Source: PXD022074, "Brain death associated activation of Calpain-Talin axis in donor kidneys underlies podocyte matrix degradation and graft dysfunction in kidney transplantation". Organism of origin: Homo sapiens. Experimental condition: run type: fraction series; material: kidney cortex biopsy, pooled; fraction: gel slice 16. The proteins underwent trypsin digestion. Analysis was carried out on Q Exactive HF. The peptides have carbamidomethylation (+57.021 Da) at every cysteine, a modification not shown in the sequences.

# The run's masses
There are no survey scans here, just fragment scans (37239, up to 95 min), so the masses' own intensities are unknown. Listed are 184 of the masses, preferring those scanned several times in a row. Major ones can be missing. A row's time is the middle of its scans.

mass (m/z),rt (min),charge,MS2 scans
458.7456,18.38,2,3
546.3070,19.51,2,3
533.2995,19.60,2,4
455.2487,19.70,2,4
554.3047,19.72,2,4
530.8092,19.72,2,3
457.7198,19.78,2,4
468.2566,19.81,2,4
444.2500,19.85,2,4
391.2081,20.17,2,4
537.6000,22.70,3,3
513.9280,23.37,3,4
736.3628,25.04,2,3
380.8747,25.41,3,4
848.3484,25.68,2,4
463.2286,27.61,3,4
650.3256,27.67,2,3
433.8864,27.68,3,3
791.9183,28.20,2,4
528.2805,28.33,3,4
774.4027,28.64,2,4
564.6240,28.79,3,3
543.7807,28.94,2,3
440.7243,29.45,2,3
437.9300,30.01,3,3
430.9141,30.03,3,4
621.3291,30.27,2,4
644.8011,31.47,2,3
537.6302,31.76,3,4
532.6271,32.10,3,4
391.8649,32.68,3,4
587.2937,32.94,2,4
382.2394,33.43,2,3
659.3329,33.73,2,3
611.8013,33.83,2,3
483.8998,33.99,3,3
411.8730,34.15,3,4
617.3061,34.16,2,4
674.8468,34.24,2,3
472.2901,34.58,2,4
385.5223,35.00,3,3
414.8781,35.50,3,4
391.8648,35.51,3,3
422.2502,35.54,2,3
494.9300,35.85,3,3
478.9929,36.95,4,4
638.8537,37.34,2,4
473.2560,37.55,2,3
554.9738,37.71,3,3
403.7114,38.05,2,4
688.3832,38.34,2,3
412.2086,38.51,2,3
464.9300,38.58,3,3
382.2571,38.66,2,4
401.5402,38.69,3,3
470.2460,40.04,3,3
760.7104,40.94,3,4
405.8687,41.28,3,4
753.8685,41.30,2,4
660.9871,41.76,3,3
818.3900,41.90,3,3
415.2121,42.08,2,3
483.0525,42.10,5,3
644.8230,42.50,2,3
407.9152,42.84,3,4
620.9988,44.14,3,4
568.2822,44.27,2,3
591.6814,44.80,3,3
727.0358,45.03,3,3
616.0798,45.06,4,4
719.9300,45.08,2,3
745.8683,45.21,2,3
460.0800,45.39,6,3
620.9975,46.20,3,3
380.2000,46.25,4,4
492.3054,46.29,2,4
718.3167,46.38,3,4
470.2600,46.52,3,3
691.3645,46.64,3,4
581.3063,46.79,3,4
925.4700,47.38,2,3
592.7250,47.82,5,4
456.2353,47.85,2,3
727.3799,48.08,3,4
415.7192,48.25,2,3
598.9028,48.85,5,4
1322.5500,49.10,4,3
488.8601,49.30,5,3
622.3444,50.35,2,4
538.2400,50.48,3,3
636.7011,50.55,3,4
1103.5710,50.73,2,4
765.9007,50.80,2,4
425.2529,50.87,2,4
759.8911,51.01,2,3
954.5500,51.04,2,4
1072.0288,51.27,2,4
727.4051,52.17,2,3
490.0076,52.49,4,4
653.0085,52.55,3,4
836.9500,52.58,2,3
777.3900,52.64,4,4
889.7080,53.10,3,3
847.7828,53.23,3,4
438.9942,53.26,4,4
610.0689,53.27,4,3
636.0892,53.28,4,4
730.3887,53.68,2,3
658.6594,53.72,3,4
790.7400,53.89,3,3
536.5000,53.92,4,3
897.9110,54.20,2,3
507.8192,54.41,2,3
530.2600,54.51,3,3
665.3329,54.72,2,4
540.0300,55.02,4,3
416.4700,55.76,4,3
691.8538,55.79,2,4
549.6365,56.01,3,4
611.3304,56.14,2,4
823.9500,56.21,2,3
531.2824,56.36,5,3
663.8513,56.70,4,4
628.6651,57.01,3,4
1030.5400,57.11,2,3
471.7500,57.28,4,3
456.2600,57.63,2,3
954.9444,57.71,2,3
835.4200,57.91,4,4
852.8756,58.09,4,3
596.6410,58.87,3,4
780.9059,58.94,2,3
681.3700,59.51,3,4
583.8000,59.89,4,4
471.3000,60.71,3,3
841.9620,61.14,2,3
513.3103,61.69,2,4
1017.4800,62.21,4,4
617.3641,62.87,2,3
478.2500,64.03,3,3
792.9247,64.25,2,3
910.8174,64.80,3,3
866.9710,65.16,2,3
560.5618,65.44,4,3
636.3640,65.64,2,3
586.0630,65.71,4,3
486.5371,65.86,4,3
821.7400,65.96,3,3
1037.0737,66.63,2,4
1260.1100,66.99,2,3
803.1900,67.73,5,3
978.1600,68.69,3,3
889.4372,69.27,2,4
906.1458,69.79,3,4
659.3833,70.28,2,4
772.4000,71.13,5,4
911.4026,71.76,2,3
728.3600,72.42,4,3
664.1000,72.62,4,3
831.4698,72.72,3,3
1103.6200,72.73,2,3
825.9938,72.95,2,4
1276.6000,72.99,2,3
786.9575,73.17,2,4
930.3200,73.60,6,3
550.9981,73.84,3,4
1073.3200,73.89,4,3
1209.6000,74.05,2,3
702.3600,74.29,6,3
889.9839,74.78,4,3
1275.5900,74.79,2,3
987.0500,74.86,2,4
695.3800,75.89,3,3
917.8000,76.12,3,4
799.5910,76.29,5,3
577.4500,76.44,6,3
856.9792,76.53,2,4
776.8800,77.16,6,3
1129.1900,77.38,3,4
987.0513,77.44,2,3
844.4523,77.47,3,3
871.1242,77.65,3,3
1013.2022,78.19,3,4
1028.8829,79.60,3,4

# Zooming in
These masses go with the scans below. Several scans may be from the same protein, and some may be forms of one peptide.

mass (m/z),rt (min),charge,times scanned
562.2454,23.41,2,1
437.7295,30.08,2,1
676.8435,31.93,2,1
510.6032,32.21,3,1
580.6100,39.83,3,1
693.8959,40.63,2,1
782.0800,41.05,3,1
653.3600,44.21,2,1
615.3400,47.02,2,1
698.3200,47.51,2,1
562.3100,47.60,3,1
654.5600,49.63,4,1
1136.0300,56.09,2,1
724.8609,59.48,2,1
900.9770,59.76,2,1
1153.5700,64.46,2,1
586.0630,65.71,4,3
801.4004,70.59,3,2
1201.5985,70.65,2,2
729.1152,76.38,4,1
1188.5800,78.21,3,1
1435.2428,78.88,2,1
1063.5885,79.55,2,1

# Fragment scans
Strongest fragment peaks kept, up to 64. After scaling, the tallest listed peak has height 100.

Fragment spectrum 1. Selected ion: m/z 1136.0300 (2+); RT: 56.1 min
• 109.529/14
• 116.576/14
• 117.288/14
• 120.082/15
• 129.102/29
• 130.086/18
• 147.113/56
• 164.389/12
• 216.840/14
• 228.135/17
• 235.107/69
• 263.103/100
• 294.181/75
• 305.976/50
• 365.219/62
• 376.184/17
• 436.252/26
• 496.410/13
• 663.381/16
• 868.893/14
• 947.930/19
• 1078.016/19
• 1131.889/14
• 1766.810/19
Ion assignments: 147.113: y1 +K; 294.181: y2 +F; 365.219: y3 +A; 436.252: y4 +A; 663.381: y6 +NI; 947.930: y18++; 1078.016: y20++ +FI; 263.103: b2 +DF; 376.184: b3 +I; 129.102: y1-H2O; 130.086: y1-NH3; 235.107: a2; 228.135: int NI; 120.082: immonium F
First choice: DFIEGGADDSITRDDNIAAFK selected as M+1 - 90%
Source protein: 2-Hydroxyacid oxidase 2 (HAO2, Q9NYQ3)

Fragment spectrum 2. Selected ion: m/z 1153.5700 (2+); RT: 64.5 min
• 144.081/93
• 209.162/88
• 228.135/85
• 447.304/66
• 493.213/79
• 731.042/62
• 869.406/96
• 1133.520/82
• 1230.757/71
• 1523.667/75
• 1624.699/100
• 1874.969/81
Ion assignments: 493.213: y4; 1133.520: y10; 1523.667: y13 +NEF; 1624.699: y14 +T; 869.406: y15++ +L; 228.135: int LN
First choice: EVLNILTNEFHTSMALTGCR - 90%
Source protein: 2-Hydroxyacid oxidase 2 (HAO2, Q9NYQ3)

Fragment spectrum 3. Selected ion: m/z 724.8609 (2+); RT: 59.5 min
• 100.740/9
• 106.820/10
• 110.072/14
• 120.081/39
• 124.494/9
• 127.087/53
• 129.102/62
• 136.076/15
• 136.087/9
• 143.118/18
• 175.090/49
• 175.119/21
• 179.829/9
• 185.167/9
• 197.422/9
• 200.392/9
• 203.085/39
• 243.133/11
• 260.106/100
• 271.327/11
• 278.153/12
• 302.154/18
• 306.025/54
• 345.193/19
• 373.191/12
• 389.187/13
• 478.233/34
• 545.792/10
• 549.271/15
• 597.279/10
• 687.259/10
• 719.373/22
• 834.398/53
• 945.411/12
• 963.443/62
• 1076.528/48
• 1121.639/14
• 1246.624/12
Ion assignments: 278.153: y2 +MK; 478.233: y4 +AE; 549.271: y5 +A; 719.373: y7 +GL; 834.398: y8 +N[+0.9840]; 963.443: y9 +E; 1076.528: y10 +L; 1246.624: y12 +GL; 203.085: b2 +AM; 260.106: b3 +G; 373.191: b4 +L; 129.102: y1-H2O; 389.187: y3-H2O; 175.090: a2; 345.193: a4; 243.133: int LE; 302.154: int MGL
First choice: AMGLLEN[+0.9840]GLAAEMK - 99%
Source protein: Barttin (BSND, Q8WZ55)

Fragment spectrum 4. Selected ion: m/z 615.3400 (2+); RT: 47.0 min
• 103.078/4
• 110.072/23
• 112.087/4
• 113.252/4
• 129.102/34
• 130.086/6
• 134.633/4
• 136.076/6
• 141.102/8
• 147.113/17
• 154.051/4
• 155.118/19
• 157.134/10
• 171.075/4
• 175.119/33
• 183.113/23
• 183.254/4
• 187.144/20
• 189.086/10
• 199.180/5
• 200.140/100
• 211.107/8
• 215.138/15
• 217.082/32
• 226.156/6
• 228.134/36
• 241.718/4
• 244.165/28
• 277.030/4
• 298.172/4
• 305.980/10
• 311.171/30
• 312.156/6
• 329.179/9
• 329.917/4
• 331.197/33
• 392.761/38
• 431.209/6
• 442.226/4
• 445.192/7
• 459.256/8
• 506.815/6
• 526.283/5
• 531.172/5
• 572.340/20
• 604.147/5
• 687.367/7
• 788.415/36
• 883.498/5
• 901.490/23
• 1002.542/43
Ion assignments: 147.113: y1 +K; 244.165: y2 +P; 331.197: y3 +S; 459.256: y4 +Q; 572.340: y5 +L; 687.367: y6 +D; 788.415: y7 +T; 901.490: y8 +L; 1002.542: y9 +T; 228.134: b2 +NL; 329.179: b3 +T; 129.102: y1-H2O; 130.086: y1-NH3; 226.156: y2-H2O; 442.226: y4-NH3; 211.107: b2-NH3; 311.171: b3-H2O; 312.156: b3-NH3; 526.283: b5-NH3; 200.140: a2; 187.144: int LT-CO; 189.086: int TD-CO; 215.138: int LT; 217.082: int TD
First choice: NLTLTDLQSPK - 99%
Source protein: 2-Hydroxyacid oxidase 2 (HAO2, Q9NYQ3)

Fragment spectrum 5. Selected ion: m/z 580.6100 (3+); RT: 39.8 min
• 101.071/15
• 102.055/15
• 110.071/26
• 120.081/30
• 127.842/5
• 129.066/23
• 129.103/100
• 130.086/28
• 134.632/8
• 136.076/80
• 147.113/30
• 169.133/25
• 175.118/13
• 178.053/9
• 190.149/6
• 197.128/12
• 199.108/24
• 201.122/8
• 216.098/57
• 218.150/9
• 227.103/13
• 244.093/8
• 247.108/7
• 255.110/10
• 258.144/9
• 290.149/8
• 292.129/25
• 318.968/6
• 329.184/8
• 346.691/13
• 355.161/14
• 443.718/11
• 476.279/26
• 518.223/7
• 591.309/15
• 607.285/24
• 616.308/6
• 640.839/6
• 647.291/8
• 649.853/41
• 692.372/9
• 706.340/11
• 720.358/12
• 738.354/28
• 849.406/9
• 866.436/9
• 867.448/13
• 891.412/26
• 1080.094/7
Ion assignments: 175.118: y1 +R; 476.279: y4 +SIT; 591.309: y5 +D; 706.340: y6 +D; 891.412: y9 +GGA; 607.285: b5; 720.358: b6 +I; 849.406: b7 +E; 692.372: a6; 102.055: immonium E; 120.081: immonium F
First choice: STRDFIEGGADDSITR - 90%
Source protein: 2-Hydroxyacid oxidase 2 (HAO2, Q9NYQ3)

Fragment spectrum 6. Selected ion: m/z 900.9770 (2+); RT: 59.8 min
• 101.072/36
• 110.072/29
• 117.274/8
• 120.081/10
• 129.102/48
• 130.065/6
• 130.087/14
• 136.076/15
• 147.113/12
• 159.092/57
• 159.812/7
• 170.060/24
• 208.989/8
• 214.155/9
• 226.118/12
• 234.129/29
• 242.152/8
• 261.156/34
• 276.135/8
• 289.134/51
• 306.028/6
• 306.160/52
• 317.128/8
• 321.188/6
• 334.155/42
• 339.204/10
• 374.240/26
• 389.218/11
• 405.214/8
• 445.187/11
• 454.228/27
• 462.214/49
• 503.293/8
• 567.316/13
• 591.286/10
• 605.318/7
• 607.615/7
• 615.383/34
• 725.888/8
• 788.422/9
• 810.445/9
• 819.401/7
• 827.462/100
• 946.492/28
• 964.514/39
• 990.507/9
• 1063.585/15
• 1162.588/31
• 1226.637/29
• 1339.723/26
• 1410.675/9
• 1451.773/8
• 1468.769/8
Ion assignments: 147.113: y1 +K; 261.156: y2 +N; 374.240: y3 +L; 615.383: y5 +LQ; 827.462: y7 +PD; 964.514: y8 +H; 1063.585: y9 +V; 334.155: b2 +WF; 462.214: b3 +Q; 129.102: y1-H2O; 130.087: y1-NH3; 605.318: y10-NH3++; 725.888: y12-NH3++; 445.187: b3-NH3; 1410.675: b11-NH3; 306.160: a2; 214.155: int QL-CO; 242.152: int QL; 276.135: int FQ; 389.218: int FQL; 405.214: int QLY; 454.228: int PDLQ; 567.316: int PDLQL; 101.072: immonium Q; 110.072: immonium H; 120.081: immonium F; 136.076: immonium Y; 159.092: immonium W
First choice: WFQLYVHPDLQLNK - 99%
Source protein: 2-Hydroxyacid oxidase 2 (HAO2, Q9NYQ3)

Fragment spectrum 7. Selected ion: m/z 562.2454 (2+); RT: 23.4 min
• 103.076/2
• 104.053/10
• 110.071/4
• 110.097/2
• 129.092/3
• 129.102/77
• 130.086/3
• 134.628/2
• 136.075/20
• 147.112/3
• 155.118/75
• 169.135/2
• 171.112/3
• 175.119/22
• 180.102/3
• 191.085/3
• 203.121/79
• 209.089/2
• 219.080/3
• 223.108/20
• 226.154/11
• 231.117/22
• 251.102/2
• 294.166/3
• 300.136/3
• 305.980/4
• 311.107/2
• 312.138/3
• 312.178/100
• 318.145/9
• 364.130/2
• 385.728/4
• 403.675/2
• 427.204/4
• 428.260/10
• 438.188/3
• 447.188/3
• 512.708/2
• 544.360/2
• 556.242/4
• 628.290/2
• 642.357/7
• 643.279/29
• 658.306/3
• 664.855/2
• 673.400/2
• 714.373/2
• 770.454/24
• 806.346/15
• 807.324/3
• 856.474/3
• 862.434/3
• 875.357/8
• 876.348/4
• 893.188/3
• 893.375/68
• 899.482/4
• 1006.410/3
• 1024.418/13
Ion assignments: 175.119: y1 +R; 312.178: y2 +H; 427.204: y3 +D; 556.242: y4 +E; 643.279: y5 +S; 806.346: y6 +Y; 403.675: y6++; 893.375: y7 +S; 447.188: y7++; 1024.418: y8 +M; 512.708: y8++; 231.117: b2 +VM; 318.145: b3 +S; 294.166: y2-H2O; 875.357: y7-H2O; 876.348: y7-NH3; 438.188: y7-H2O++; 1006.410: y8-H2O; 300.136: b3-H2O; 203.121: a2; 191.085: int MS-CO; 219.080: int MS; 223.108: int SY-CO; 251.102: int SY; 104.053: immonium M; 110.071: immonium H; 136.075: immonium Y
First choice: VMSYSEDHR - 99%
Source protein: Barttin (BSND, Q8WZ55)

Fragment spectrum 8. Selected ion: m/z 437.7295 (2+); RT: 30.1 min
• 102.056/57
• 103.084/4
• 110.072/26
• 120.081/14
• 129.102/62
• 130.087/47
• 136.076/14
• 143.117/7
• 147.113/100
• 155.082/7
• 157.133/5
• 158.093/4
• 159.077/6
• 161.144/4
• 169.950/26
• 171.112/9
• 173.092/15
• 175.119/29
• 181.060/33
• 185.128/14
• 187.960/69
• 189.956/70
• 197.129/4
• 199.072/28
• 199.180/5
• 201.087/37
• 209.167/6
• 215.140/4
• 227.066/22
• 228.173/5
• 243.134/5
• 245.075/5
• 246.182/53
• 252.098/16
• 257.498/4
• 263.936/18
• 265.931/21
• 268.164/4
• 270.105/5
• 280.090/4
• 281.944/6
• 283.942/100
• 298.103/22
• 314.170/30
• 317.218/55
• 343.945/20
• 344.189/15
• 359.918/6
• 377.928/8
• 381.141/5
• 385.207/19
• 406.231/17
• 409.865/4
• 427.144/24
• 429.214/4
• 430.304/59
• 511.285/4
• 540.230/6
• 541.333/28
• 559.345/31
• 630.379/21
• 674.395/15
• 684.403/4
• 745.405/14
Ion assignments: 147.113: y1 +K; 246.182: y2 +V; 317.218: y3 +A; 430.304: y4 +L; 559.345: y5 +E; 630.379: y6 +A; 745.405: y7 +D; 245.075: b2 +ED; 129.102: y1-H2O; 130.087: y1-NH3; 228.173: y2-H2O; 541.333: y5-H2O; 227.066: b2-H2O; 298.103: b3-H2O; 427.144: b4-H2O; 540.230: b5-H2O; 102.056: a1; 429.214: precursor-NH3++; 314.170: int AEL; 385.207: int AELA
First choice: EDAELAVK - 99%
Source protein: 2-Hydroxyacid oxidase 2 (HAO2, Q9NYQ3)

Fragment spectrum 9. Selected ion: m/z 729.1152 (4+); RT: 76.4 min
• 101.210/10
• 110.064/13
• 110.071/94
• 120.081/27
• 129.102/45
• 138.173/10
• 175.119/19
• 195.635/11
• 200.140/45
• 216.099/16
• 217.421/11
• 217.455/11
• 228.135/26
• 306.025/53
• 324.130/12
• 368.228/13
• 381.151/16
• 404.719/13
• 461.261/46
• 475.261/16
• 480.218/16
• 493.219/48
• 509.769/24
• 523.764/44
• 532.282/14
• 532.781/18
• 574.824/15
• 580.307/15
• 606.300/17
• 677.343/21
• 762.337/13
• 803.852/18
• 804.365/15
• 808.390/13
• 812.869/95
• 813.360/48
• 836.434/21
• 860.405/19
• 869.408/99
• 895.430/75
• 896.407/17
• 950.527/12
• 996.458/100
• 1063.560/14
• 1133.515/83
Compared with scan 2, the neutral mass is about 607.31 Da heavier. Shared peaks include scan 2's y4, y10 and y15++.
Ion assignments: 175.119: y1 +R; 493.219: y4 +TGC; 606.300: y5 +L; 677.343: y6 +A; 808.390: y7 +M; 895.430: y8 +S; 996.458: y9 +T; 1133.515: y10 +H; 762.337: y13++ +NEF; 812.869: y14++ +T; 869.408: y15++ +L; 324.130: b3 +GEH; 381.151: b4 +G; 480.218: b5 +V; 836.434: b8 +KEV; 475.261: b9++ +L; 1063.560: b10 +N; 532.282: b10++; 803.852: y14-H2O++; 804.365: y14-NH3++; 860.405: y15-H2O++; 523.764: b10-NH3++; 580.307: b11-NH3++; 200.140: int LN-CO; 216.099: int TN; 228.135: int LN; 110.071: immonium H; 120.081: immonium F
First choice: GEHGVKEVLNILTNEFHTSMALTGCR - 99%
Source protein: 2-Hydroxyacid oxidase 2 (HAO2, Q9NYQ3)

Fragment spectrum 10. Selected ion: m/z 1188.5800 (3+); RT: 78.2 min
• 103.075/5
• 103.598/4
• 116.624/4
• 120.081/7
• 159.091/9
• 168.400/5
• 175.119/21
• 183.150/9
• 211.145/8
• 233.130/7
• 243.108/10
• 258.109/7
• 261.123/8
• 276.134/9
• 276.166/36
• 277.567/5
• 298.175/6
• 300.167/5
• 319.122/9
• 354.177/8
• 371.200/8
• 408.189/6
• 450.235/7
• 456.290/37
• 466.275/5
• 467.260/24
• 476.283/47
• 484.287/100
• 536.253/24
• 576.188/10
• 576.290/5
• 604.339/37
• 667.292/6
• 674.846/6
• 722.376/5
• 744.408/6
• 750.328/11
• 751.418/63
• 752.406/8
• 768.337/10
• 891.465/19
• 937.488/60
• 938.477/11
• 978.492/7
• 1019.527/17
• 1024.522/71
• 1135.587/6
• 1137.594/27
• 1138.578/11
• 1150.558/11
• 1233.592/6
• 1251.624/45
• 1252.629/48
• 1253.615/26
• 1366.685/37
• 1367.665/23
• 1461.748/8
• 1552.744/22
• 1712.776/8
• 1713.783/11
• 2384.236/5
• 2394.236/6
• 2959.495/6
Ion assignments: 175.119: y1 +R; 276.166: y2 +T; 476.283: y4 +SI; 604.339: y5 +Q; 751.418: y6 +F; 937.488: y7 +W; 1024.522: y8 +S; 1137.594: y9 +L; 1252.629: y10 +D; 1366.685: y11 +N; 1552.744: y12 +W; 1712.776: y13 +C; 300.167: b3 +KGN; 371.200: b4 +A; 484.287: b5 +I; 744.408: b7 +PY; 891.465: b8 +F; 1019.527: b9 +Q; 1150.558: b10 +M; 1251.624: b11 +T; 674.846: b12++ +P; 1461.748: b13 +I; 354.177: b4-NH3; 466.275: b5-H2O; 467.260: b5-NH3; 1233.592: b11-H2O; 722.376: b13-H2O++; 456.290: a5; 183.150: int IP-CO; 211.145: int IP; 233.130: int PY-CO; 243.108: int GNA; 261.123: int PY; 276.134: int FQ; 298.175: int PIS; 408.189: int PYF; 536.253: int PYFQ; 576.188: int CWND; 667.292: int PYFQM; 768.337: int PYFQMT; 120.081: immonium F; 159.091: immonium W; 1713.783: y13 isotope
First choice: KGNAIPYFQMTPISTSLCWNDLSWFQSITR selected as M+2 - 98%
Source protein: 2-Hydroxyacid oxidase 2 (HAO2, Q9NYQ3)

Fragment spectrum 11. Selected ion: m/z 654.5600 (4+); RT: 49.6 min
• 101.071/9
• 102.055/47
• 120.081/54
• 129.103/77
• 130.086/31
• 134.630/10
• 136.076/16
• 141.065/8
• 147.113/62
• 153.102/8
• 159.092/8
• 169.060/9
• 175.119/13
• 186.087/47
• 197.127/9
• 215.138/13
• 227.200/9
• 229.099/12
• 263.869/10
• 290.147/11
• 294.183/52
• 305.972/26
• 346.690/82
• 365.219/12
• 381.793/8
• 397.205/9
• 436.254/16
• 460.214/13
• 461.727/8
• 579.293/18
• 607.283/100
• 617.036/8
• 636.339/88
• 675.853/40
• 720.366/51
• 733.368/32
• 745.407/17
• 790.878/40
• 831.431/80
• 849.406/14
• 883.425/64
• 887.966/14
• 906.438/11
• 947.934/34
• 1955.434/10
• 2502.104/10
Ion assignments: 147.113: y1 +K; 294.183: y2 +F; 365.219: y3 +A; 436.254: y4 +A; 675.853: y12++; 733.368: y13++ +D; 790.878: y14++ +D; 883.425: y17++ +GGA; 947.934: y18++ +E; 460.214: b4; 607.283: b5 +F; 720.366: b6 +I; 849.406: b7 +E; 906.438: b8 +G; 129.103: y1-H2O; 130.086: y1-NH3; 186.087: int GGA; 197.127: int IT-H2O; 215.138: int IT; 290.147: int AAF; 102.055: immonium E; 120.081: immonium F
First choice: STRDFIEGGADDSITRDDNIAAFK selected as M+1 - 99%
Source protein: 2-Hydroxyacid oxidase 2 (HAO2, Q9NYQ3)

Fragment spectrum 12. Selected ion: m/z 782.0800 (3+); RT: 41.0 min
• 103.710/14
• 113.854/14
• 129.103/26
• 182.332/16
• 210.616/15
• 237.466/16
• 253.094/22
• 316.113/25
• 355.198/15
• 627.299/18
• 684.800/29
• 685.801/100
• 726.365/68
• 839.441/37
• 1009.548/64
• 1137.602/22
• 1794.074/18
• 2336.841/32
Ion assignments: 627.299: y6; 726.365: y7 +V; 839.441: y8 +I; 1009.548: y10 +GI; 1137.602: y11 +Q; 316.113: b3 +EDA
First choice: EDAELAVKHNVQGIIVSNHGGR selected as M+1 - 85%
Source protein: 2-Hydroxyacid oxidase 2 (HAO2, Q9NYQ3)

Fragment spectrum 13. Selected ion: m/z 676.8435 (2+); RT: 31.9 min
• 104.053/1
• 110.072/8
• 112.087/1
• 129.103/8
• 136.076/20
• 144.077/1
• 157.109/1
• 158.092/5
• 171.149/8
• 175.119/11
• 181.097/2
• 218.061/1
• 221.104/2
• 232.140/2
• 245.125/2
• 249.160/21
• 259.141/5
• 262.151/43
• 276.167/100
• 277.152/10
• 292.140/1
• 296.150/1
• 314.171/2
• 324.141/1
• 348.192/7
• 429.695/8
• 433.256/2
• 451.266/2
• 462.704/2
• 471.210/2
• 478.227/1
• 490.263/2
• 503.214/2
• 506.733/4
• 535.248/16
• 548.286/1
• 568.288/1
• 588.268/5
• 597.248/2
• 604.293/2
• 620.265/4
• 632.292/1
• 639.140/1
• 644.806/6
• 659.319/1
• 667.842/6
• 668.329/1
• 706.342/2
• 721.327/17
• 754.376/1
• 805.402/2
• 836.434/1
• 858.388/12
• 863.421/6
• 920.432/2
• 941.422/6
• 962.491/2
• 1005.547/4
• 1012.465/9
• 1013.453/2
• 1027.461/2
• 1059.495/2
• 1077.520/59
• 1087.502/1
Ion assignments: 175.119: y1 +R; 276.167: y2 +T; 490.263: y4 +VD; 706.342: y6 +SE; 805.402: y7 +V; 920.432: y8 +D; 277.152: b2 +YL; 433.256: b3 +R; 548.286: b4 +D; 863.421: b7 +VSE; 962.491: b8 +V; 1077.520: b9 +D; 157.109: y1-H2O; 158.092: y1-NH3; 259.141: b2-H2O; 1059.495: b9-H2O; 249.160: a2; 667.842: precursor-H2O++; 668.329: precursor-NH3++; 112.087: immonium R-NH3; 136.076: immonium Y
First choice: YLRDVSEVDTR - 99%
Source protein: 2-Hydroxyacid oxidase 2 (HAO2, Q9NYQ3)
Another precursor seems to contribute: IYAM[+15.9949]HWGTDSR/2 at m/z 676.81, with 262.151: y2; 348.192: b3; 478.227: y4; 535.248: y5; 721.327: y6; 858.388: y7

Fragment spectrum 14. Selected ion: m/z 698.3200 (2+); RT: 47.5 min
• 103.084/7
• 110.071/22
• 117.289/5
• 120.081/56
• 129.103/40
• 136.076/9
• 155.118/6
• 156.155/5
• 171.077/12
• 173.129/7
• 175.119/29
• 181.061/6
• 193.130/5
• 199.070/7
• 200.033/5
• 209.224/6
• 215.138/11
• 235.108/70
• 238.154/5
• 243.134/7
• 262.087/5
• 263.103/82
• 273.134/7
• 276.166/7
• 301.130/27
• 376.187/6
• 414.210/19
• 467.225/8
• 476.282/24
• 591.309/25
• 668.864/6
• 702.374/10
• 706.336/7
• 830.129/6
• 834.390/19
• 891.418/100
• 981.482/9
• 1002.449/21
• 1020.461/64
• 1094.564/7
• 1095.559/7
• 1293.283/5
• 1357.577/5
Relative to scan 5, the neutral mass is about 344.18 Da lighter. Recurring here: that scan's y1, y4, y5, y6 and y9. Shifted by that mass: that scan's b5 to 263.103 (b2 here).
Ion assignments: 175.119: y1 +R; 276.166: y2 +T; 476.282: y4 +SI; 591.309: y5 +D; 706.336: y6 +D; 834.390: y8 +GA; 891.418: y9 +G; 1020.461: y10 +E; 263.103: b2 +DF; 376.187: b3 +I; 1002.449: y10-H2O; 235.108: a2; 215.138: int IT; 243.134: int IE; 120.081: immonium F
First choice: DFIEGGADDSITR - 99%
Source protein: 2-Hydroxyacid oxidase 2 (HAO2, Q9NYQ3)

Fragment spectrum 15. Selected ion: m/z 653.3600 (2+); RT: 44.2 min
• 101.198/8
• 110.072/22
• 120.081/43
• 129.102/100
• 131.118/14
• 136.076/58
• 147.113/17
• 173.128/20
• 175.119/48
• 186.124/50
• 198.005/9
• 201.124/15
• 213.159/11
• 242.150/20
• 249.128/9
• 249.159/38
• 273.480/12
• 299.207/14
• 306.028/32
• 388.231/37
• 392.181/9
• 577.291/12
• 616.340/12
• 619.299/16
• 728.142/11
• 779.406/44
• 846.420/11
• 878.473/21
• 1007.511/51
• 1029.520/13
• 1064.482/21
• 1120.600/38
Ion assignments: 175.119: y1 +R; 388.231: y4 +GGV; 616.340: y6 +LD; 779.406: y7 +Y; 878.473: y8 +V; 1007.511: y9 +E; 1120.600: y10 +I; 186.124: b2 +GK; 299.207: b3 +I; 392.181: int EVY; 136.076: immonium Y
First choice: GKIEVYLDGGVR - 99%
Source protein: 2-Hydroxyacid oxidase 2 (HAO2, Q9NYQ3)

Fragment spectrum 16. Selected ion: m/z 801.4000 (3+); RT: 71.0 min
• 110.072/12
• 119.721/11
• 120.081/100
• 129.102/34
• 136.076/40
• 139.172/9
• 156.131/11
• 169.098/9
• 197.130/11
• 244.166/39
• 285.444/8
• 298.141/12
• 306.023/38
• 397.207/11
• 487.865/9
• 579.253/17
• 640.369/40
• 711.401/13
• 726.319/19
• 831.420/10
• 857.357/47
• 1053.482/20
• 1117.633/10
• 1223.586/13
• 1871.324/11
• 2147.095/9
Ion assignments: 244.166: y2 +PK; 640.369: y6; 711.401: y7 +A; 579.253: b5; 726.319: b6 +F; 857.357: b7 +M; 1053.482: b9 +PV; 1223.586: b11 +LG; 129.102: y1-H2O; 169.098: int AP; 197.130: int PV; 298.141: int PAE; 397.207: int PAEV; 110.072: immonium H; 120.081: immonium F; 136.076: immonium Y
First choice: [+42.0106]-LNDGHFMPVLGFGTYAPAEVPK - 40%
Source protein: Aldo-keto reductase family 1 member C1 (AKR1C1, Q04828) (or a close relative), if the peptide is right

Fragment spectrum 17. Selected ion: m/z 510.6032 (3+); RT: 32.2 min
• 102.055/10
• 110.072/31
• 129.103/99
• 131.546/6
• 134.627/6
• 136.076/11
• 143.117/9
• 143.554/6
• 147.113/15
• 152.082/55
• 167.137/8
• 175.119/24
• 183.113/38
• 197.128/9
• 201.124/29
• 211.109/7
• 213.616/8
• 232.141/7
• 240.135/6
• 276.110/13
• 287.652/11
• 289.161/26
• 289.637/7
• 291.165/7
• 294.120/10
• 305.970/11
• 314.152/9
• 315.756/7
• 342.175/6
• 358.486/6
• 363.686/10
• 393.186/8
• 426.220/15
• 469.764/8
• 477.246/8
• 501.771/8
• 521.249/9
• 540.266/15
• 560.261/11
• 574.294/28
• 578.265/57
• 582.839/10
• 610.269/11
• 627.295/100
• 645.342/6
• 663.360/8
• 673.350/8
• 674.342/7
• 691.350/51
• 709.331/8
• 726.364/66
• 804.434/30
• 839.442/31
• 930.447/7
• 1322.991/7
Ion assignments: 175.119: y1 +R; 232.141: y2 +G; 289.161: y3 +G; 426.220: y4 +H; 213.616: y4++; 540.266: y5 +N; 627.295: y6 +S; 314.152: y6++; 726.364: y7 +V; 363.686: y7++; 839.442: y8 +I; 294.120: b2 +[+42.0106]-HN; 393.186: b3 +V; 521.249: b4 +Q; 578.265: b5 +G; 289.637: b5++; 691.350: b6 +I; 804.434: b7 +I; 610.269: y6-NH3; 709.331: y7-NH3; 276.110: b2-H2O; 560.261: b5-H2O; 152.082: a1; 663.360: a6; 342.175: int NVQ; 110.072: immonium H
First choice: [+42.0106]-HNVQGIIVSNHGGR - 90%
Source protein: 2-Hydroxyacid oxidase 2 (HAO2, Q9NYQ3)

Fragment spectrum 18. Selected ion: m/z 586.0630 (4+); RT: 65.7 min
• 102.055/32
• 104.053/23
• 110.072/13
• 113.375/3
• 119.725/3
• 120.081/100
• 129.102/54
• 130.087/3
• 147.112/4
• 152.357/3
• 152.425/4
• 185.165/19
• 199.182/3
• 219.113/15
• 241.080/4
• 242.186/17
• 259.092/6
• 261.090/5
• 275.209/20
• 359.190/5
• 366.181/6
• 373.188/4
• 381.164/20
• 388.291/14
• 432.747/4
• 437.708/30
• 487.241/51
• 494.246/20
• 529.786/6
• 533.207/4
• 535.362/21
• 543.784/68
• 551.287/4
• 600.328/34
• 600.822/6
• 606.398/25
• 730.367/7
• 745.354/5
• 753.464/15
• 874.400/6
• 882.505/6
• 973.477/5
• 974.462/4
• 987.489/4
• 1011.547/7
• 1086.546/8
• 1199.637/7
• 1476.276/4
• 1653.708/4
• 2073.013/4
Ion assignments: 147.112: y1 +K; 275.209: y2 +K; 388.291: y3 +L; 535.362: y4 +F; 606.398: y5 +A; 753.464: y6 +F; 882.505: y7 +E; 1011.547: y8 +E; 745.354: b6; 373.188: b6++; 973.477: b8 +VE; 487.241: b8++; 1086.546: b9 +L; 543.784: b9++; 1199.637: b10 +L; 600.328: b10++; 730.367: b12++ +ME; 129.102: y1-H2O; 130.087: y1-NH3; 432.747: y7-H2O++; 987.489: y16-H2O++; 185.165: a2; 219.113: int FA; 241.080: int EE-H2O; 242.186: int LK; 259.092: int EE; 261.090: int ME; 366.181: int FAF; 533.207: int HEEH; 102.055: immonium E; 104.053: immonium M; 110.072: immonium H; 120.081: immonium F
First choice: VLHEEHVELLMEEFAFLKK - 98%
Source protein: Biliverdin reductase A (BLVRA, P53004)

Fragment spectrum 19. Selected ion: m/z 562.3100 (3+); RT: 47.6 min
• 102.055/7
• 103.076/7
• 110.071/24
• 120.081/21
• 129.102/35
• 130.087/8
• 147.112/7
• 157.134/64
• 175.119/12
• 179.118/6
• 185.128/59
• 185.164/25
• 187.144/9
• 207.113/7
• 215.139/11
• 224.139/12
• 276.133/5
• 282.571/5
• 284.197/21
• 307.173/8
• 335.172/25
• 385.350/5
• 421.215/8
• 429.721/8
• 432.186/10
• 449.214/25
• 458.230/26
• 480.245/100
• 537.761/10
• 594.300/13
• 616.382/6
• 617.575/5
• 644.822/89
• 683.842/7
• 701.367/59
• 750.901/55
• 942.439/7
Ion assignments: 175.119: y1 +R; 429.721: y7++; 480.245: y8++ +T; 537.761: y9++ +D; 594.300: y10++ +L; 644.822: y11++ +T; 701.367: y12++ +I; 750.901: y13++ +V; 185.128: b2 +AL; 284.197: b3 +V; 157.134: a2; 187.144: int IT-CO; 215.139: int IT
First choice: ALVITLDTPVCGNRR - 99%
Source protein: 2-Hydroxyacid oxidase 2 (HAO2, Q9NYQ3)

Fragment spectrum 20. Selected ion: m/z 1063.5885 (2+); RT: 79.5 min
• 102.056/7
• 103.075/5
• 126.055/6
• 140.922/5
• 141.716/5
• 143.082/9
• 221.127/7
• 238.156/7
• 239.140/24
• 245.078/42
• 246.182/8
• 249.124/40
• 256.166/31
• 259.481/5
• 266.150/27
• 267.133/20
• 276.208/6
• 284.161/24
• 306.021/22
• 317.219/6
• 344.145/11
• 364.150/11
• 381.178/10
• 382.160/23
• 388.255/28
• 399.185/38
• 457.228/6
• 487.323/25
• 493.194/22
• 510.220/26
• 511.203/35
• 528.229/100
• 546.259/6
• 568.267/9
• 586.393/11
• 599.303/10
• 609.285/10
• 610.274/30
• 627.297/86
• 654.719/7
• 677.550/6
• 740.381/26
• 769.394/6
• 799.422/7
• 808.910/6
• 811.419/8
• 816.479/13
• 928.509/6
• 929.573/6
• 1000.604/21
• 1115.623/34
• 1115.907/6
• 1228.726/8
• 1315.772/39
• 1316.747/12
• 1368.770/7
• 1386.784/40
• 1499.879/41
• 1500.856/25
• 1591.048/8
Ion assignments: 246.182: y2 +VK; 317.219: y3 +A; 388.255: y4 +A; 487.323: y5 +V; 586.393: y6 +V; 816.479: y8 +TE; 929.573: y9 +L; 1000.604: y10 +A; 1115.623: y11 +D; 1228.726: y12 +I; 1386.784: y14 +AS; 1499.879: y15 +L; 284.161: b2 +[+42.0106]-QL; 399.185: b3 +D; 528.229: b4 +E; 627.297: b5 +V; 740.381: b6 +L; 811.419: b7 +A; 1368.770: y14-H2O; 266.150: b2-H2O; 267.133: b2-NH3; 381.178: b3-H2O; 382.160: b3-NH3; 510.220: b4-H2O; 511.203: b4-NH3; 609.285: b5-H2O; 610.274: b5-NH3; 143.082: a1; 256.166: a2; 599.303: a5; 245.078: int DE; 344.145: int DEV; 457.228: int LDEV; 102.056: immonium E
First choice: [+42.0106]-QLDEVLASIDALTEVVAAVK - 35%
Source protein: 2-Hydroxyacid oxidase 2 (HAO2, Q9NYQ3), if the peptide is right

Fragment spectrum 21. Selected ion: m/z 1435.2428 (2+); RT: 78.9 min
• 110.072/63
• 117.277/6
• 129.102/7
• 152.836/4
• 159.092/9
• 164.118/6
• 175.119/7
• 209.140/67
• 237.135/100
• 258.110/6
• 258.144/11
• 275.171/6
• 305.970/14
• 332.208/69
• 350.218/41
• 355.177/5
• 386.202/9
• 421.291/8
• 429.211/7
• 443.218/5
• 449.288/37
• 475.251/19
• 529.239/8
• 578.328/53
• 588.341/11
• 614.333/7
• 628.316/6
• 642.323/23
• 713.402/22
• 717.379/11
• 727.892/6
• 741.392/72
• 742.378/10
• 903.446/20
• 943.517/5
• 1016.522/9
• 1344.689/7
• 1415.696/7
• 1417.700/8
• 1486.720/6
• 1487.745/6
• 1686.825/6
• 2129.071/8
Ion assignments: 275.171: y2 +QK; 475.251: y4 +AE; 588.341: y5 +L; 717.379: y6 +E; 903.446: y7 +W; 1016.522: y8 +L; 1344.689: y11 +AQE; 1415.696: y12 +A; 2129.071: y19; 237.135: b2 +HV; 350.218: b3 +L; 449.288: b4 +V; 578.328: b5 +E; 741.392: b6 +Y; 727.892: b13++; 129.102: y1-H2O; 258.144: y2-NH3; 386.202: y3-H2O; 332.208: b3-H2O; 209.140: a2; 421.291: a4; 713.402: a6; 258.110: int QE; 429.211: int ELW; 110.072: immonium H; 159.092: immonium W
First choice: HVLVEYPMTLSLAAAQELWELAEQK - 99%
Source protein: Biliverdin reductase A (BLVRA, P53004)

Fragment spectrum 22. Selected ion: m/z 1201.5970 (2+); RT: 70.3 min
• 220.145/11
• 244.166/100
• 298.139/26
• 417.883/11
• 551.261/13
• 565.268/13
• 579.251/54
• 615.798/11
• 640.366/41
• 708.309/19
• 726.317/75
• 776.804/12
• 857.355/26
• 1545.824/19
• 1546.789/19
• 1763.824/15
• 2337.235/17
Ion assignments: 244.166: y2 +PK; 640.366: y6; 1545.824: y15; 579.251: b5; 726.317: b6 +F; 857.355: b7 +M; 708.309: b6-H2O; 298.139: int PAE
First choice: [+42.0106]-LNDGHFMPVLGFGTYAPAEVPK - 40%
Source protein: Aldo-keto reductase family 1 member C1 (AKR1C1, Q04828) (or a close relative), if the peptide is right

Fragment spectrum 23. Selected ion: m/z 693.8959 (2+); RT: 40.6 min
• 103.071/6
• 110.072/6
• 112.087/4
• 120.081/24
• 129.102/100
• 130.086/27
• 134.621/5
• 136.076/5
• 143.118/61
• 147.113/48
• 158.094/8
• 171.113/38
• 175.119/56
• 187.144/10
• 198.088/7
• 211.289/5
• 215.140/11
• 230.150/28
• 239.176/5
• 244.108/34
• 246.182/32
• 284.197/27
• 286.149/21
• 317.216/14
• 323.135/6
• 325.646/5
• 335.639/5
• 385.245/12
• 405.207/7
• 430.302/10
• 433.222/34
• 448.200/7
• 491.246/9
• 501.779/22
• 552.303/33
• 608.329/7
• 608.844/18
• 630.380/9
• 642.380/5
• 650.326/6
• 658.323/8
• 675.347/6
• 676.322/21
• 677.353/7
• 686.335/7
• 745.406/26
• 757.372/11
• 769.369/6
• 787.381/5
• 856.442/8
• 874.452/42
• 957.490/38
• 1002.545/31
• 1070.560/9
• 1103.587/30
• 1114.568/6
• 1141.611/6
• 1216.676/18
Relative to scan 8, the neutral mass is about 512.33 Da heavier. Recurring here: scan 8's y1, y2, y3, y4, y6 and y7.
Ion assignments: 147.113: y1 +K; 246.182: y2 +V; 317.216: y3 +A; 430.302: y4 +L; 630.380: y6 +AE; 745.406: y7 +D; 874.452: y8 +E; 1002.545: y9 +K; 501.779: y9++; 1103.587: y10 +T; 552.303: y10++; 1216.676: y11 +L; 608.844: y11++; 171.113: b2 +GI; 284.197: b3 +L; 385.245: b4 +T; 642.380: b6 +KE; 957.490: b9 +DAE; 1070.560: b10 +L; 1141.611: b11 +A; 129.102: y1-H2O; 130.086: y1-NH3; 856.442: y8-H2O; 143.118: a2; 187.144: int LT-CO; 215.140: int LT; 230.150: int TK
First choice: GILTKEDAELAVK - 99%
Source protein: 2-Hydroxyacid oxidase 2 (HAO2, Q9NYQ3)

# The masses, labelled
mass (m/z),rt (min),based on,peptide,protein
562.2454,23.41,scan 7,VMSYSEDHR,BSND
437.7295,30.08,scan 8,EDAELAVK,HAO2
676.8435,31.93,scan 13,YLRDVSEVDTR,HAO2
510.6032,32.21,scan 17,[+42.0106]-HNVQGIIVSNHGGR,HAO2
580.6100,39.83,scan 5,STRDFIEGGADDSITR,HAO2
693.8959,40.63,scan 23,GILTKEDAELAVK,HAO2
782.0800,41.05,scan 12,EDAELAVKHNVQGIIVSNHGGR selected as M+1,HAO2
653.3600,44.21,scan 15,GKIEVYLDGGVR,HAO2
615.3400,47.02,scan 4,NLTLTDLQSPK,HAO2
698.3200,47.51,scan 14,DFIEGGADDSITR,HAO2
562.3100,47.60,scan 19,ALVITLDTPVCGNRR,HAO2
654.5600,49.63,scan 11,STRDFIEGGADDSITRDDNIAAFK selected as M+1,HAO2
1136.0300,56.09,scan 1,DFIEGGADDSITRDDNIAAFK selected as M+1,HAO2
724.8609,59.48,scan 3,AMGLLEN[+0.9840]GLAAEMK,BSND
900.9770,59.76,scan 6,WFQLYVHPDLQLNK,HAO2
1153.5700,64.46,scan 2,EVLNILTNEFHTSMALTGCR,HAO2
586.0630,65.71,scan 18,VLHEEHVELLMEEFAFLKK,BLVRA
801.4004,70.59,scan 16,[+42.0106]-LNDGHFMPVLGFGTYAPAEVPK (only a guess),"AKR1C1 (or a close relative), if the peptide is right"
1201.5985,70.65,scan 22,[+42.0106]-LNDGHFMPVLGFGTYAPAEVPK (only a guess),"AKR1C1 (or a close relative), if the peptide is right"
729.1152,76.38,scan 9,GEHGVKEVLNILTNEFHTSMALTGCR,HAO2
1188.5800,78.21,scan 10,KGNAIPYFQMTPISTSLCWNDLSWFQSITR selected as M+2,HAO2
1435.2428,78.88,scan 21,HVLVEYPMTLSLAAAQELWELAEQK,BLVRA
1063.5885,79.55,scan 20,[+42.0106]-QLDEVLASIDALTEVVAAVK (only a guess),"HAO2, if the peptide is right"

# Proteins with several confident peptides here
- Scans 1, 2, 4, 5, 6, 8, 9, 10, 11, 12, 13, 14, 15, 17, 19 and 23: 16 peptides of 2-Hydroxyacid oxidase 2 (HAO2, Q9NYQ3). These scans cover residues 20-43, 51-61, 126-139, 152-166, 176-216, 223-249, 270-281 and 311-336 of its 351 residues. Scan 20 may belong here too.
- Scans 3 and 7: 2 peptides of Barttin (BSND, Q8WZ55). These scans cover residues 77-90 and 121-129 of its 320 residues.
- Scans 18 and 21: 2 peptides of Biliverdin reductase A (BLVRA, P53004). These scans cover residues 93-117 and 120-138 of its 296 residues.